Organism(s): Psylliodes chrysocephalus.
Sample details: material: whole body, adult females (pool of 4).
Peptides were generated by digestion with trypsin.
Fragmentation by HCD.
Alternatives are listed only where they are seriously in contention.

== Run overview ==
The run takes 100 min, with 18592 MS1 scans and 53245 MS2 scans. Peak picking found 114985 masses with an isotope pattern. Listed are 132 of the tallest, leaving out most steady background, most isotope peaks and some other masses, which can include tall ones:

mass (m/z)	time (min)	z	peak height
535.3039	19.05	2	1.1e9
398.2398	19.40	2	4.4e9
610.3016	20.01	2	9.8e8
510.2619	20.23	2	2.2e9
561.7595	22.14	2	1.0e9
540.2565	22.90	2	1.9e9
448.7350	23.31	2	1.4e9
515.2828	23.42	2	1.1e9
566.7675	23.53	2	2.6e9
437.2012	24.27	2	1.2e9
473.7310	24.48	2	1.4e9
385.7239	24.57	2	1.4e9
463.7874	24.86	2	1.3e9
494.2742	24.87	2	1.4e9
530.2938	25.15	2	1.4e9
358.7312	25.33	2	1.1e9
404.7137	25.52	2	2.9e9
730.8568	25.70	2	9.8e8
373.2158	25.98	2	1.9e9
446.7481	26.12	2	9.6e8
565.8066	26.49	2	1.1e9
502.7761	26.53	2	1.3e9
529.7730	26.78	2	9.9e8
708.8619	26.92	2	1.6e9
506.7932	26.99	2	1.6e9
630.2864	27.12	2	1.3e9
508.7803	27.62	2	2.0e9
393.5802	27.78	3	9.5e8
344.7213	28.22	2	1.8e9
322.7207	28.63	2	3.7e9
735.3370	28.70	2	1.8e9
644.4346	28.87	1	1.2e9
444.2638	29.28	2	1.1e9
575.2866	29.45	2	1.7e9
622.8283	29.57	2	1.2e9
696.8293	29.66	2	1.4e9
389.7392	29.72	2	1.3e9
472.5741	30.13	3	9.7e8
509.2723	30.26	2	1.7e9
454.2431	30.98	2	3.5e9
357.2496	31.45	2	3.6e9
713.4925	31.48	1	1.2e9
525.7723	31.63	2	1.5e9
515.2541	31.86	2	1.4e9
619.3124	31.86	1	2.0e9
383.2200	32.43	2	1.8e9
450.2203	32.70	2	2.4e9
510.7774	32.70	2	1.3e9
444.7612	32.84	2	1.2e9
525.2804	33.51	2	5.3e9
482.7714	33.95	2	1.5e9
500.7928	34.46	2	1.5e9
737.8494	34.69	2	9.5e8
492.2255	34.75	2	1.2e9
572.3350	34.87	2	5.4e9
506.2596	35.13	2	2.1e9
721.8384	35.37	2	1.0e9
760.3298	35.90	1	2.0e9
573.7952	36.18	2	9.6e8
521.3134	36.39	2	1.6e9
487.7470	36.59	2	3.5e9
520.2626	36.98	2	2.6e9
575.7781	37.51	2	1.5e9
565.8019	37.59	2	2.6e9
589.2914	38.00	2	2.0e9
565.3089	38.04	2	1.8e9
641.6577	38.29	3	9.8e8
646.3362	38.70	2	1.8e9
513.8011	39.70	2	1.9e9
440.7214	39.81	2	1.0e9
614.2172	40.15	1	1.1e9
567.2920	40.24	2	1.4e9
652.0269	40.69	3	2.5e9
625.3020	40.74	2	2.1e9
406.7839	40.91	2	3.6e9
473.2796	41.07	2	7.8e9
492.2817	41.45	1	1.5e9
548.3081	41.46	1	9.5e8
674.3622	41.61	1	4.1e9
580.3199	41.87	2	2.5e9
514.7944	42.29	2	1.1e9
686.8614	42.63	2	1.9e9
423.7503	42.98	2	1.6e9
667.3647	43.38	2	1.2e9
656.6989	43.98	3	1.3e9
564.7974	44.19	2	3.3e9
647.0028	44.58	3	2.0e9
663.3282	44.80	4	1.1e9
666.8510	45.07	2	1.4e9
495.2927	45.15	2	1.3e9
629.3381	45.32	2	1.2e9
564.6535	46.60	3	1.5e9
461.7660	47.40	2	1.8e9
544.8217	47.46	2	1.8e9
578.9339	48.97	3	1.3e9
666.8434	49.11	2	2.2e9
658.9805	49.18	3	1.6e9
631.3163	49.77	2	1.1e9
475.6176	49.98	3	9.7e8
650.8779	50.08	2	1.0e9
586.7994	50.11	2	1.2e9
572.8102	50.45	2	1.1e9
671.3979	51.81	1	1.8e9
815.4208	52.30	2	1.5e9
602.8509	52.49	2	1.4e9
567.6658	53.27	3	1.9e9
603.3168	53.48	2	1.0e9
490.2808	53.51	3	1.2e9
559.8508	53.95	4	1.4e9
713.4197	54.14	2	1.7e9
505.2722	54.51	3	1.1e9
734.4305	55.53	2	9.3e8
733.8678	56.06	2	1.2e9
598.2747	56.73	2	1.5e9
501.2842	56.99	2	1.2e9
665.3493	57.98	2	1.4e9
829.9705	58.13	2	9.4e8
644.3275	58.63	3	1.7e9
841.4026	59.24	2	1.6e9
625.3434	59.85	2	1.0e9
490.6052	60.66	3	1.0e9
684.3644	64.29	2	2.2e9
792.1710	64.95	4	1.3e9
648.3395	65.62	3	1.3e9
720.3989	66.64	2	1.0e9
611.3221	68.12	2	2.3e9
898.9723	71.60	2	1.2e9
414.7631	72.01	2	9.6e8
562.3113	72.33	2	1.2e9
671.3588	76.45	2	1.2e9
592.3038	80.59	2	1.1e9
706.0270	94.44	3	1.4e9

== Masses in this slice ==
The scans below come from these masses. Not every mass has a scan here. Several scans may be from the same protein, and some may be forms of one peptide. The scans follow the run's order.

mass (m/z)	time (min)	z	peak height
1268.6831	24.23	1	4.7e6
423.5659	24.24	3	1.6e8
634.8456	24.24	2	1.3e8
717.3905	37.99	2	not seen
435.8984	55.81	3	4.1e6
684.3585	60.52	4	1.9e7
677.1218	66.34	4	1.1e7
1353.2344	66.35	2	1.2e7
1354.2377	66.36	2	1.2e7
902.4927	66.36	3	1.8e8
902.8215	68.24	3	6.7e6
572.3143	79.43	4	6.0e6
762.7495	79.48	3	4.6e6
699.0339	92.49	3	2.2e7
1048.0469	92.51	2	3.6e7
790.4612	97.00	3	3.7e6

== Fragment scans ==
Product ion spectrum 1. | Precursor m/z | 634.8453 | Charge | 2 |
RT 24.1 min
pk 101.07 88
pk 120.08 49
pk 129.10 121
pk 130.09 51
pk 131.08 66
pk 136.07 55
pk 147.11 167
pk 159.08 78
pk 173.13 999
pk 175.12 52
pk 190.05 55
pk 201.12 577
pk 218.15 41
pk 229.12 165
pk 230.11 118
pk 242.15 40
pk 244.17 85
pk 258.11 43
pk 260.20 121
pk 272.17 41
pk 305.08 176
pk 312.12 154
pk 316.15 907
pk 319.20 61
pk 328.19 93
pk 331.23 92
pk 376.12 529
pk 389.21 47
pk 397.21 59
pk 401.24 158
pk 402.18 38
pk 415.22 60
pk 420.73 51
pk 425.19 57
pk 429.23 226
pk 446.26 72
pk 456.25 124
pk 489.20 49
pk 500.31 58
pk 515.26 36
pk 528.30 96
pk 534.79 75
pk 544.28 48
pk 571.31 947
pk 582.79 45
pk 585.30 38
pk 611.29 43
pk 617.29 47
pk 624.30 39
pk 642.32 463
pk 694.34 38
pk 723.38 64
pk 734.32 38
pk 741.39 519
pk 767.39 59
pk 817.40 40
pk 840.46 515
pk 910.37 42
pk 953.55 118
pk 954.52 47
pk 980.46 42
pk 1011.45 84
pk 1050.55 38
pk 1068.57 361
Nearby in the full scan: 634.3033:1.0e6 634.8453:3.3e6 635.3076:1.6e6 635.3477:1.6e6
Best hit: SIDIVVGEHTAK, almost certain
Fragment ions: 129.10 y1-18 | 130.09 y1-17 | 147.11 y1 | 173.13 a2 | 201.12 b2 | 218.15 y2 | 229.12 int. ID | 316.15 b3 | 319.20 y3 | 328.19 int. DIV | 401.24 a4 | 420.73 y8(2+) | 429.23 b4 | 456.25 y4 | 500.31 a5 | 528.30 b5 | 534.79 y10(2+) | 585.30 y5 | 624.30 y6-18 | 642.32 y6 | 723.38 y7-18 | 741.39 y7 | 840.46 y8 | 953.55 y9 | 1068.57 y10

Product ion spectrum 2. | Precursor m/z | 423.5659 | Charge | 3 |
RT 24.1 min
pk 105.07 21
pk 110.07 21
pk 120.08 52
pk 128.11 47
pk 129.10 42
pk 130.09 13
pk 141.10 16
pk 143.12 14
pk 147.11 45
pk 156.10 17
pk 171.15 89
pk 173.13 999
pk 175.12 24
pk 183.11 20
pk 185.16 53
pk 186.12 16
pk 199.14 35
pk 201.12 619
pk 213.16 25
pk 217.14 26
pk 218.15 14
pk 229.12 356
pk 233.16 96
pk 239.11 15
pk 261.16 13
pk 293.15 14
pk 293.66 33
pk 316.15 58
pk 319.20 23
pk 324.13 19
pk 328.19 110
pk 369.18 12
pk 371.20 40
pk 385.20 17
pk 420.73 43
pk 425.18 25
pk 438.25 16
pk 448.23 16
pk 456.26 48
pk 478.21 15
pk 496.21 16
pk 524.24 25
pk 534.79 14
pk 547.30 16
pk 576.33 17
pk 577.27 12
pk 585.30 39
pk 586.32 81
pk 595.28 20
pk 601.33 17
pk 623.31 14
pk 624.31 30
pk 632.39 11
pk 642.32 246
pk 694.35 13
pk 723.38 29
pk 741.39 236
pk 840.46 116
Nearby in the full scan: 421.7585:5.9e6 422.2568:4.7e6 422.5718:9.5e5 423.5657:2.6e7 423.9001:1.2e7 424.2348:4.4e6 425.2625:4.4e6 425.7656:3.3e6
Same neutral mass as scan 1, in a different charge state and at about the same time. Recurring here: scan 1's y3, y4, y5, y6, y7, y8, y8(2+) and y10(2+).
Best hit: SIDIVVGEHTAK, almost certain
Fragment ions: 110.07 imm H | 129.10 y1-18 | 130.09 y1-17 | 147.11 y1 | 171.15 int. VV-28 | 173.13 a2 | 183.11 b2-18 | 185.16 int. IV-28 | 199.14 int. VV | 201.12 b2 | 213.16 int. IV | 218.15 y2 | 229.12 int. ID | 239.11 int. HT | 293.15 y5(2+) | 316.15 b3 | 319.20 y3 | 324.13 int. GEH | 328.19 int. DIV | 371.20 y7(2+) | 420.73 y8(2+) | 425.18 int. GEHT | 438.25 y4-18 | 456.26 y4 | 534.79 y10(2+) | 585.30 y5 | 624.31 y6-18 | 642.32 y6 | 723.38 y7-18 | 741.39 y7 | 840.46 y8

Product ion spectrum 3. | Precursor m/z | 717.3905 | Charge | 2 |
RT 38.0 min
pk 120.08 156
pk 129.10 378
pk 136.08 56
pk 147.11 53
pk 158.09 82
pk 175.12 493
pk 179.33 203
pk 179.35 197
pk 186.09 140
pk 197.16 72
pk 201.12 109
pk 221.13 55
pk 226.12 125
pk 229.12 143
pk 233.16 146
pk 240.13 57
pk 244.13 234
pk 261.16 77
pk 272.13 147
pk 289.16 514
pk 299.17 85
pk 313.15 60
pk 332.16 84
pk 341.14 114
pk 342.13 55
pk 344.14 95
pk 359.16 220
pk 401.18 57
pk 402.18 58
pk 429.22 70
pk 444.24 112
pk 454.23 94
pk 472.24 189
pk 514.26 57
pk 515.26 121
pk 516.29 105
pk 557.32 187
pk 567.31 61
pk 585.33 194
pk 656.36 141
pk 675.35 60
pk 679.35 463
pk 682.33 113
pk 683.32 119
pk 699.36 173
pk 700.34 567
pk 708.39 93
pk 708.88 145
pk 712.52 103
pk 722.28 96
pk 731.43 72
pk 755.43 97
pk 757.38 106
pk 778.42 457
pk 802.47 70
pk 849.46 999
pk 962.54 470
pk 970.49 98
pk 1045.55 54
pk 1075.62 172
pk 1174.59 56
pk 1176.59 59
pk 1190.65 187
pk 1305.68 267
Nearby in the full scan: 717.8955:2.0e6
Best hit: KDDLLAVYNQVR, almost certain
Fragment ions: 136.08 imm Y | 158.09 y1-17 | 175.12 y1 | 201.12 int. DL-28 | 226.12 b2-18 | 229.12 int. DL | 244.13 b2 | 341.14 b3-18 | 342.13 b3-17 | 344.14 int. DDL | 359.16 b3 | 444.24 a4 | 454.23 b4-18 | 472.24 b4 | 516.29 y4 | 567.31 b5-18 | 585.33 b5 | 656.36 b6 | 679.35 y5 | 708.39 precursor-18(2+) | 708.88 precursor-17(2+) | 755.43 b7 | 778.42 y6 | 849.46 y7 | 962.54 y8 | 1075.62 y9 | 1190.65 y10 | 1305.68 y11

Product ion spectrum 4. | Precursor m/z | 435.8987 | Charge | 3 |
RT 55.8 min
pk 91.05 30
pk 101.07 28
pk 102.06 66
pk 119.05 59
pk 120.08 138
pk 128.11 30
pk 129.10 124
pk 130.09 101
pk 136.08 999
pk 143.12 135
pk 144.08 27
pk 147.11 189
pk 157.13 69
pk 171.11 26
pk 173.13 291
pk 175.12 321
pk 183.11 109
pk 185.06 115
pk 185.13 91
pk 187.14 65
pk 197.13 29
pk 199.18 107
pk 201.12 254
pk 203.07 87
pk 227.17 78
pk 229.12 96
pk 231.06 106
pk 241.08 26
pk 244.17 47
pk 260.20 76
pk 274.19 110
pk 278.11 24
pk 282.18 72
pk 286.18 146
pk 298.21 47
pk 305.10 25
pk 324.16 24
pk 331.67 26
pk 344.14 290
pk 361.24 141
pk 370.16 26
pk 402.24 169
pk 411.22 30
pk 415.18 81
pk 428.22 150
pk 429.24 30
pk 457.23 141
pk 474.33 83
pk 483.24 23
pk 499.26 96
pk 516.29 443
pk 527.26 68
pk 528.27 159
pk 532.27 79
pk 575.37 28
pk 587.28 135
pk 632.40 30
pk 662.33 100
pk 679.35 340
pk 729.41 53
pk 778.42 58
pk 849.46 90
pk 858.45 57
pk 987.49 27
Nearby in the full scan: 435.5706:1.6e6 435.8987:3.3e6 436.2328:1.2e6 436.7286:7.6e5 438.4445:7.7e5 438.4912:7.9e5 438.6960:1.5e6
Compared with scan 3, this peptide measures about 128.09 Da lighter. The peaks in common include scan 3's y1, y4, y5, y6 and y7. Moved by the same mass: scan 3's b3 to 231.06 (b2 here), b4 to 344.14 (b3 here), b5 to 457.23 (b4 here), b6 to 528.27 (b5 here).
Best hit: DDLLAVYNQVR, almost certain
Fragment ions: 101.07 imm Q | 136.08 imm Y | 143.12 int. AV-28 | 157.13 int. LA-28 | 171.11 int. AV | 175.12 y1 | 185.13 int. LA | 199.18 int. LL-28 | 201.12 int. DL-28 | 203.07 a2 | 227.17 int. LL | 229.12 int. DL | 231.06 b2 | 274.19 y2 | 278.11 int. YN | 298.21 int. LLA | 331.67 y5-17(2+) | 344.14 b3 | 402.24 y3 | 429.24 a4 | 457.23 b4 | 499.26 y4-17 | 516.29 y4 | 528.27 b5 | 662.33 y5-17 | 679.35 y5 | 778.42 y6 | 849.46 y7

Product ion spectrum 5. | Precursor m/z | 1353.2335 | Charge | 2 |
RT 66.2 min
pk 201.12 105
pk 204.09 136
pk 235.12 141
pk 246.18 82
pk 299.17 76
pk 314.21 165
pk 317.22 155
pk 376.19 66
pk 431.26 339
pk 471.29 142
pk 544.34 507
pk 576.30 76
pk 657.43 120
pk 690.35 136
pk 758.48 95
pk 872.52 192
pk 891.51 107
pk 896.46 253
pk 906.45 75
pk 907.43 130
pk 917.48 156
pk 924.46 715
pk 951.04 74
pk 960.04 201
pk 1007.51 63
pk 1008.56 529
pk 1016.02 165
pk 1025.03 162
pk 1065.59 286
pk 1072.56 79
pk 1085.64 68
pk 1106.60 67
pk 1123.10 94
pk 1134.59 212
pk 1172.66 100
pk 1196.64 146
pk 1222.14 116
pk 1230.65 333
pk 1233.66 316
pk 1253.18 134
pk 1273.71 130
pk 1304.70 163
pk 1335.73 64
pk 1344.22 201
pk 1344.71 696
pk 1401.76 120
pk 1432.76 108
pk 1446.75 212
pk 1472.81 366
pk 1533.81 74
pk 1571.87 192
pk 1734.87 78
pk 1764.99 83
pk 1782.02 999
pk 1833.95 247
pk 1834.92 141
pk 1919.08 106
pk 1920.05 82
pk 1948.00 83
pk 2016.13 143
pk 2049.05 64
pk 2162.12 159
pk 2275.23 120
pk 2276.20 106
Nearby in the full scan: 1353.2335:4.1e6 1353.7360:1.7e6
Best hit: SIIFDNPHPIVAQTSNVNTILNAVK, almost certain
Fragment ions: 201.12 b2 | 235.12 int. PH | 246.18 y2 | 299.17 int. VAQ | 314.21 b3 | 317.22 y3 | 376.19 int. IFD | 431.26 y4 | 544.34 y5 | 576.30 b5 | 657.43 y6 | 690.35 b6 | 758.48 y7 | 872.52 y8 | 891.51 y17(2+) | 896.46 a8 | 906.45 b8-18 | 907.43 b8-17 | 917.48 b17(2+) | 924.46 b8 | 951.04 y18-18(2+) | 960.04 y18(2+) | 1008.56 y19(2+) | 1016.02 b19-18(2+) | 1025.03 b19(2+) | 1065.59 y20(2+) | 1072.56 b20-18(2+) | 1085.64 y10 | 1106.60 a10 | 1123.10 y21(2+) | 1134.59 b10 | 1172.66 y11 | 1196.64 y22(2+) | 1222.14 b23-17(2+) | 1230.65 b23(2+) | 1233.66 b11 | 1253.18 y23(2+) | 1273.71 y12 | 1304.70 b12 | 1344.22 precursor-18(2+) | 1344.71 precursor-17(2+) | 1401.76 y13 | 1432.76 b13 | 1472.81 y14 | 1533.81 b14 | 1571.87 y15 | 1734.87 b16 | 1764.99 y17-17 | 1782.02 y17 | 1833.95 b17 | 1919.08 y18 | 1948.00 b18 | 2016.13 y19 | 2049.05 b19 | 2162.12 b20 | 2275.23 b21

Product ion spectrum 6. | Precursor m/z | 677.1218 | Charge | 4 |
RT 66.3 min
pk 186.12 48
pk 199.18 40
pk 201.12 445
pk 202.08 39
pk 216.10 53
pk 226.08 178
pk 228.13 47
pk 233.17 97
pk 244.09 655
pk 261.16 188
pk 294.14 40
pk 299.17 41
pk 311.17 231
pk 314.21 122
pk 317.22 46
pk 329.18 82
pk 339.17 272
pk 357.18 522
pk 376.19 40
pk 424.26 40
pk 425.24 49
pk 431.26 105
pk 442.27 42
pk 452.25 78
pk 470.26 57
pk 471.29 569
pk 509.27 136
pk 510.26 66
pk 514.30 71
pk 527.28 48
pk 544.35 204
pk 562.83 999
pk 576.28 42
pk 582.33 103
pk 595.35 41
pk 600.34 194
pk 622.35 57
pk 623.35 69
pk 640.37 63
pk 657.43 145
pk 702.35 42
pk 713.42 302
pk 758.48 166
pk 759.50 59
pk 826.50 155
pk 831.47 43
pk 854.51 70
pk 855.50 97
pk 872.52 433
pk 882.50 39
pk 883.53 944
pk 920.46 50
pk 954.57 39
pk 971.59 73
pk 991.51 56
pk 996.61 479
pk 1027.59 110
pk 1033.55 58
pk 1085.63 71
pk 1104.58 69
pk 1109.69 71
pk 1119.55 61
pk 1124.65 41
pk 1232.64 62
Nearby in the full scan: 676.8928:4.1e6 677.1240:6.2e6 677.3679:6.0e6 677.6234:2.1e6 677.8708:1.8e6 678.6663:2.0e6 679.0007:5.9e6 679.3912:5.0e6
The same neutral mass as scan 5, in a different charge state and at about the same time. Recurring here: that scan's b3, y3, y4, y5, y6, y7, y8 and y10.
Best hit: SIIFDNPHPIVAQTSNVNTILNAVK, highly likely
Fragment ions: 201.12 b2 | 299.17 int. VAQ | 311.17 int. NTI-18 | 314.21 b3 | 317.22 y3 | 329.18 int. NTI | 376.19 int. IFD | 431.26 y4 | 442.27 int. NTIL | 544.35 y5 | 640.37 y18(3+) | 657.43 y6 | 758.48 y7 | 854.51 y8-18 | 855.50 y8-17 | 872.52 y8 | 882.50 y17-18(2+) | 954.57 y9-17 | 971.59 y9 | 1085.63 y10
Apparently also in the isolation window: ENILGLIEPINK [z=2] - 244.09 b2 | 261.16 y2 | 357.18 b3 | 470.26 b4 | 471.29 y4 | 527.28 b5 | 600.34 y5 | 713.42 y6 | 826.50 y7 | 883.53 y8 | 996.61 y9 | 1109.69 y10

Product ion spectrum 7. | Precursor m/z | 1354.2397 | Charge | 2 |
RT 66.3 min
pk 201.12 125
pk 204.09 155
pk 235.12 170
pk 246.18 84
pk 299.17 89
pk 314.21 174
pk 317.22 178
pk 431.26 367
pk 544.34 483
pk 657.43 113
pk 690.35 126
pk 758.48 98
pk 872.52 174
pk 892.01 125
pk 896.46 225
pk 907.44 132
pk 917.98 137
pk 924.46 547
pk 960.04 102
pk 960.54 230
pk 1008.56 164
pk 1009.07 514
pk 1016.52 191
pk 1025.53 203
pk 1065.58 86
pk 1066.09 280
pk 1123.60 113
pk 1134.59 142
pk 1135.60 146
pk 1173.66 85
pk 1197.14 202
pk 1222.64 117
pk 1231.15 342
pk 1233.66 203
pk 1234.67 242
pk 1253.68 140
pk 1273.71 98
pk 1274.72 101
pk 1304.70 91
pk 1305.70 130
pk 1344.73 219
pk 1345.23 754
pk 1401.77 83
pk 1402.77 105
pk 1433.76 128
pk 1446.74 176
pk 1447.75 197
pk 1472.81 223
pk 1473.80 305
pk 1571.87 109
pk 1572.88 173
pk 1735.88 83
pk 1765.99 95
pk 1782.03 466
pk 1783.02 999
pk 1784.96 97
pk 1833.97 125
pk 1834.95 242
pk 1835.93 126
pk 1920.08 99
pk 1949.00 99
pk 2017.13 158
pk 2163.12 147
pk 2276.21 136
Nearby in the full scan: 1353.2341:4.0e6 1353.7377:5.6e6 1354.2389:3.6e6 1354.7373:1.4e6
Best hit: SIIFDNPHPIVAQ(deam)TSNVNTILNAVK as its M+1 isotope, highly likely
Fragment ions: 201.12 b2 | 235.12 int. PH | 246.18 y2 | 314.21 b3 | 317.22 y3 | 431.26 y4 | 544.34 y5 | 657.43 y6 | 690.35 b6 | 758.48 y7 | 872.52 y8 | 892.01 y17(2+) | 907.44 b8-17 | 917.98 b17(2+) | 924.46 b8 | 960.54 y18(2+) | 1009.07 y19(2+) | 1016.52 b19-18(2+) | 1025.53 b19(2+) | 1066.09 y20(2+) | 1123.60 y21(2+) | 1134.59 b10 | 1135.60 b10 isotope | 1197.14 y22(2+) | 1222.64 b23-17(2+) | 1231.15 b23(2+) | 1233.66 b11 | 1234.67 b11 isotope | 1253.68 y23(2+) | 1273.71 y12 | 1274.72 y12 isotope | 1304.70 b12 | 1305.70 b12 isotope | 1344.73 precursor-18(2+) | 1345.23 precursor-17(2+) | 1402.77 y13 | 1433.76 b13 | 1473.80 y14 | 1572.88 y15 | 1735.88 b16 | 1765.99 y17-17 | 1783.02 y17 | 1834.95 b17 | 1920.08 y18 | 1949.00 b18 | 2017.13 y19 | 2163.12 b20 | 2276.21 b21

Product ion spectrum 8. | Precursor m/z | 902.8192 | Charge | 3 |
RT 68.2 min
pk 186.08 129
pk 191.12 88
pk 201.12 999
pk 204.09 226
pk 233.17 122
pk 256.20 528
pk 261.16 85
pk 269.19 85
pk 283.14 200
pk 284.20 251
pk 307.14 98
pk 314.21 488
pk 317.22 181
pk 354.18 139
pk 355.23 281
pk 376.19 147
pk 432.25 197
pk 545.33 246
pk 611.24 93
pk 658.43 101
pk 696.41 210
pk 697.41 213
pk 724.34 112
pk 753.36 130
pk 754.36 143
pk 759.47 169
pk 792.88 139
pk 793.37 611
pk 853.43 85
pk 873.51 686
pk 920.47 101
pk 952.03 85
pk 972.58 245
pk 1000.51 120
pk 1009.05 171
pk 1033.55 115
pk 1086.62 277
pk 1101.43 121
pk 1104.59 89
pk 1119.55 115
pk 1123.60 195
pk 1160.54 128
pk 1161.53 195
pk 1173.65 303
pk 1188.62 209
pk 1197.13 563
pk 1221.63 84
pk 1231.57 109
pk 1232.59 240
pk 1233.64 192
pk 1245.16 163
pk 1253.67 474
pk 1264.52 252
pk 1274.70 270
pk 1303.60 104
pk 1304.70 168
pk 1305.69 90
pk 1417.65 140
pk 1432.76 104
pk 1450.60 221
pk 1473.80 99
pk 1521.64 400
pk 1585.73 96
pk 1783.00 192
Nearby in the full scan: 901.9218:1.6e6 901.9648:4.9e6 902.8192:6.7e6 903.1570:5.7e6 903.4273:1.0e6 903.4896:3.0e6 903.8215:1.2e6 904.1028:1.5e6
Relative to scan 6, the neutral mass is about 0.98 Da heavier. The peaks in common include that scan's b2, b3 and y3. Moved by the same mass: scan 6's y4 to 432.25, y5 to 545.33, y7 to 759.47, y8 to 873.51, y9 to 972.58.
Best hit: SIIFDNPHPIVAQTSNVNTILN(deam)AVK, almost certain
Fragment ions: 201.12 b2 | 233.17 int. IF-28 | 261.16 int. IF | 284.20 int. IVA | 314.21 b3 | 317.22 y3 | 376.19 int. IFD | 432.25 y4 | 545.33 y5 | 759.47 y7 | 873.51 y8 | 952.03 y18-17(2+) | 972.58 y9 | 1009.05 y19(2+) | 1086.62 y10 | 1123.60 y21(2+) | 1173.65 y11 | 1188.62 y22-17(2+) | 1197.13 y22(2+) | 1245.16 y23-17(2+) | 1253.67 y23(2+) | 1274.70 y12 | 1304.70 b12 | 1432.76 b13 | 1473.80 y14 | 1783.00 y17

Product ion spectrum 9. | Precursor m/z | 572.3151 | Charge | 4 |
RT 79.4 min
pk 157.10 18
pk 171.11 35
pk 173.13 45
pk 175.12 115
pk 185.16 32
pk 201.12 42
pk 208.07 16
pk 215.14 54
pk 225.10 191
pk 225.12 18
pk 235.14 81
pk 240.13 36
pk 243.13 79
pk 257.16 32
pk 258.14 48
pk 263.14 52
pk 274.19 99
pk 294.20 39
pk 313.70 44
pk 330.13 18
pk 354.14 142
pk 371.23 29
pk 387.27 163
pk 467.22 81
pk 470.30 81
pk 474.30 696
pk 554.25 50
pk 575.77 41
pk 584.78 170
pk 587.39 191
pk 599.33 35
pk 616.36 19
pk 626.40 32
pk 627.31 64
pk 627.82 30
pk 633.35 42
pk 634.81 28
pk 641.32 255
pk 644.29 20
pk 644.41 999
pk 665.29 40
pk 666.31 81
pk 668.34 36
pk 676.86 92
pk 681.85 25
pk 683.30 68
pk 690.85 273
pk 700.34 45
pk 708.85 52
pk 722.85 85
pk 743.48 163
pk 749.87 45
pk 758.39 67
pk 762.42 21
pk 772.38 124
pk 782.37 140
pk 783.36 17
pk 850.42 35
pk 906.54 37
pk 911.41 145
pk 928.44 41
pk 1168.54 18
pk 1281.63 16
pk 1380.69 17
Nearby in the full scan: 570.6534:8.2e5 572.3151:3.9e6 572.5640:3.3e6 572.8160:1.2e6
Best hit: SHELSEVEKELVYVGLSLVR, almost certain
Fragment ions: 157.10 int. VG | 171.11 int. GL | 173.13 int. LS-28 | 175.12 y1 | 201.12 int. LS | 215.14 int. EL-28 | 225.10 b2 | 225.12 int. EL-18 | 235.14 int. VY-28 | 240.13 int. EK-18 | 243.13 int. EL | 257.16 y2-17 | 258.14 int. EK | 263.14 int. VY | 274.19 y2 | 294.20 y5(2+) | 313.70 y6-18(2+) | 354.14 b3 | 371.23 int. KEL | 387.27 y3 | 467.22 b4 | 470.30 int. KELV | 474.30 y4 | 554.25 b5 | 575.77 b10-18(2+) | 584.78 b10(2+) | 587.39 y5 | 626.40 y6-18 | 641.32 b11(2+) | 644.41 y6 | 665.29 b6-18 | 681.85 b12-18(2+) | 683.30 b6 | 690.85 b12(2+) | 743.48 y7 | 772.38 b13(2+) | 782.37 b7 | 906.54 y8 | 911.41 b8 | 1168.54 b10 | 1281.63 b11

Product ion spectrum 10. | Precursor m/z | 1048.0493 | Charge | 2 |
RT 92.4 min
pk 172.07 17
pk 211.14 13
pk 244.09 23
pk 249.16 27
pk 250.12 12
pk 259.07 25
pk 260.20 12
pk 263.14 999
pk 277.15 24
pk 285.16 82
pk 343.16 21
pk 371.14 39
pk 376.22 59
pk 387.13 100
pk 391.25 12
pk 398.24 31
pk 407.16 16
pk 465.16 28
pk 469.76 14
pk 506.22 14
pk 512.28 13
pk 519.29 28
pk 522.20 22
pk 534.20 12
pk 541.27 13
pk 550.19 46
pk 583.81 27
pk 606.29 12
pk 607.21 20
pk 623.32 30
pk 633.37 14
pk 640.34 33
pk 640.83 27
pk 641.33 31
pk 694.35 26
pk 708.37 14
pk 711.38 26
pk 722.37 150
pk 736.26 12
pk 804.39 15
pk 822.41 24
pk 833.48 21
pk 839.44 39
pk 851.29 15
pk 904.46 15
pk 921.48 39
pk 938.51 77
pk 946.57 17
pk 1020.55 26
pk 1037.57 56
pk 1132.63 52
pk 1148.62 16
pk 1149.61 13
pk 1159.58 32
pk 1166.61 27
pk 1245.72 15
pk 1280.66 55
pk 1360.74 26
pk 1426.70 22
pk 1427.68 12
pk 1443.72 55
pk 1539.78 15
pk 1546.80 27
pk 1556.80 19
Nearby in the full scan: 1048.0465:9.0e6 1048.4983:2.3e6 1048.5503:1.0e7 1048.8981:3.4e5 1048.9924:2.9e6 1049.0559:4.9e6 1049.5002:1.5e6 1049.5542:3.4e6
Best hit: NGILNQAQVVENYLYIPF, almost certain
Fragment ions: 172.07 b2 | 211.14 int. IP | 244.09 int. EN | 249.16 int. YL-28 | 263.14 y2 | 277.15 int. YL | 285.16 b3 | 343.16 int. VEN | 376.22 y3 | 398.24 b4 | 407.16 int. ENY | 506.22 int. VENY | 512.28 b5 | 623.32 b6-17 | 640.34 b6 | 694.35 b7-17 | 711.38 b7 | 822.41 b8-17 | 839.44 b8 | 921.48 b9-17 | 938.51 b9 | 1020.55 b10-17 | 1037.57 b10 | 1166.61 b11 | 1280.66 b12 | 1426.70 b13-17 | 1443.72 b13 | 1539.78 b14-17 | 1556.80 b14

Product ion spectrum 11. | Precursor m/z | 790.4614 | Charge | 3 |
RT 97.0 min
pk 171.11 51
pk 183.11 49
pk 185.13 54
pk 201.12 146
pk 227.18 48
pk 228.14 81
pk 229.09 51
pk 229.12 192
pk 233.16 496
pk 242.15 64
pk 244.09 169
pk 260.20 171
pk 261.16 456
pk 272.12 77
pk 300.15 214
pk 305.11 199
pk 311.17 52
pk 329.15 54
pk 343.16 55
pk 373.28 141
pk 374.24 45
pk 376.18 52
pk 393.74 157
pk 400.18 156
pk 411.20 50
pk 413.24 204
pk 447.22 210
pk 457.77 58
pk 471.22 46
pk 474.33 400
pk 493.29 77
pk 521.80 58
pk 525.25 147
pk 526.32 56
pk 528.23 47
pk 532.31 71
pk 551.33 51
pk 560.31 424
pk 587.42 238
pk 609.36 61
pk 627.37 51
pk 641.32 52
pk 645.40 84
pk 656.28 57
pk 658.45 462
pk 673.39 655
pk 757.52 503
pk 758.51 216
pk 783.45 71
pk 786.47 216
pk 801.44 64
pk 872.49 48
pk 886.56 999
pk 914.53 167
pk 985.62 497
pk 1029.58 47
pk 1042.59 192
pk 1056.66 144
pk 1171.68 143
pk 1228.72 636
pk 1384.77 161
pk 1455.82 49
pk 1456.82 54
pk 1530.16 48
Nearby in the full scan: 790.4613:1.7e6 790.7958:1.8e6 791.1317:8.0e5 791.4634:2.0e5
Best hit: IFLDALLQAGVGDAVEVAITLLK, almost certain
Fragment ions: 171.11 int. AV | 185.13 int. AL | 201.12 int. LD-28 | 227.18 int. LL | 228.14 int. AGV | 229.12 int. LD | 233.16 a2 | 242.15 int. LQ | 244.09 int. GDA | 260.20 y2 | 261.16 b2 | 272.12 int. VGD | 300.15 int. LDA | 329.15 int. GVGD | 343.16 int. VGDA | 373.28 y3 | 374.24 b3 | 376.18 int. FLD | 413.24 int. LDAL | 447.22 int. FLDA | 474.33 y4 | 532.31 a5 | 560.31 b5 | 587.42 y5 | 645.40 a6 | 658.45 y6 | 673.39 b6 | 757.52 y7 | 783.45 y16-18(2+) | 786.47 b7 | 886.56 y8 | 914.53 b8 | 985.62 y9 | 1042.59 b10 | 1056.66 y10 | 1171.68 y11 | 1228.72 y12 | 1384.77 b14 | 1455.82 y15 | 1456.82 y15 isotope

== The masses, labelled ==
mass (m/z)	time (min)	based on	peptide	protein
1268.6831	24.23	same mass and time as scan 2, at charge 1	SIDIVVGEHTAK	Apolipophorin (A0A9P0CET2)
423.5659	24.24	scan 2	SIDIVVGEHTAK	Apolipophorin (A0A9P0CET2)
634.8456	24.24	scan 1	SIDIVVGEHTAK	Apolipophorin (A0A9P0CET2)
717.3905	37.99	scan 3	KDDLLAVYNQVR	Apolipophorin (A0A9P0CET2)
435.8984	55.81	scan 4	DDLLAVYNQVR	Apolipophorin (A0A9P0CET2)
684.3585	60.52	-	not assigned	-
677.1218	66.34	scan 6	SIIFDNPHPIVAQTSNVNTILNAVK	Apolipophorin (A0A9P0CET2)
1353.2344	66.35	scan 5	SIIFDNPHPIVAQTSNVNTILNAVK	Apolipophorin (A0A9P0CET2)
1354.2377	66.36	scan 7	SIIFDNPHPIVAQ(deam)TSNVNTILNAVK as its M+1 isotope	Apolipophorin (A0A9P0CET2)
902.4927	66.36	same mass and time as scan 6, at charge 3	SIIFDNPHPIVAQTSNVNTILNAVK	Apolipophorin (A0A9P0CET2)
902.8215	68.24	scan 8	SIIFDNPHPIVAQTSNVNTILN(deam)AVK	Apolipophorin (A0A9P0CET2)
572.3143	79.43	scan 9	SHELSEVEKELVYVGLSLVR	Apolipophorin (A0A9P0CET2)
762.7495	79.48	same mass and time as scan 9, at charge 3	SHELSEVEKELVYVGLSLVR	Apolipophorin (A0A9P0CET2)
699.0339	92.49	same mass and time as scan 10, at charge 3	NGILNQAQVVENYLYIPF	Apolipophorin (A0A9P0CET2)
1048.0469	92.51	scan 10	NGILNQAQVVENYLYIPF	Apolipophorin (A0A9P0CET2)
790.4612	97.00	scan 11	IFLDALLQAGVGDAVEVAITLLK	Apolipophorin (A0A9P0CET2)

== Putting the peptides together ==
- Scans 1, 2, 3, 4, 5, 6, 7, 8, 9, 10 and 11: 7 peptides of Apolipophorin (PSYICH_LOCUS3168, A0A9P0CET2). These scans cover residues 225-242, 276-300, 305-316, 330-341 and 355-397 of its 3356 residues.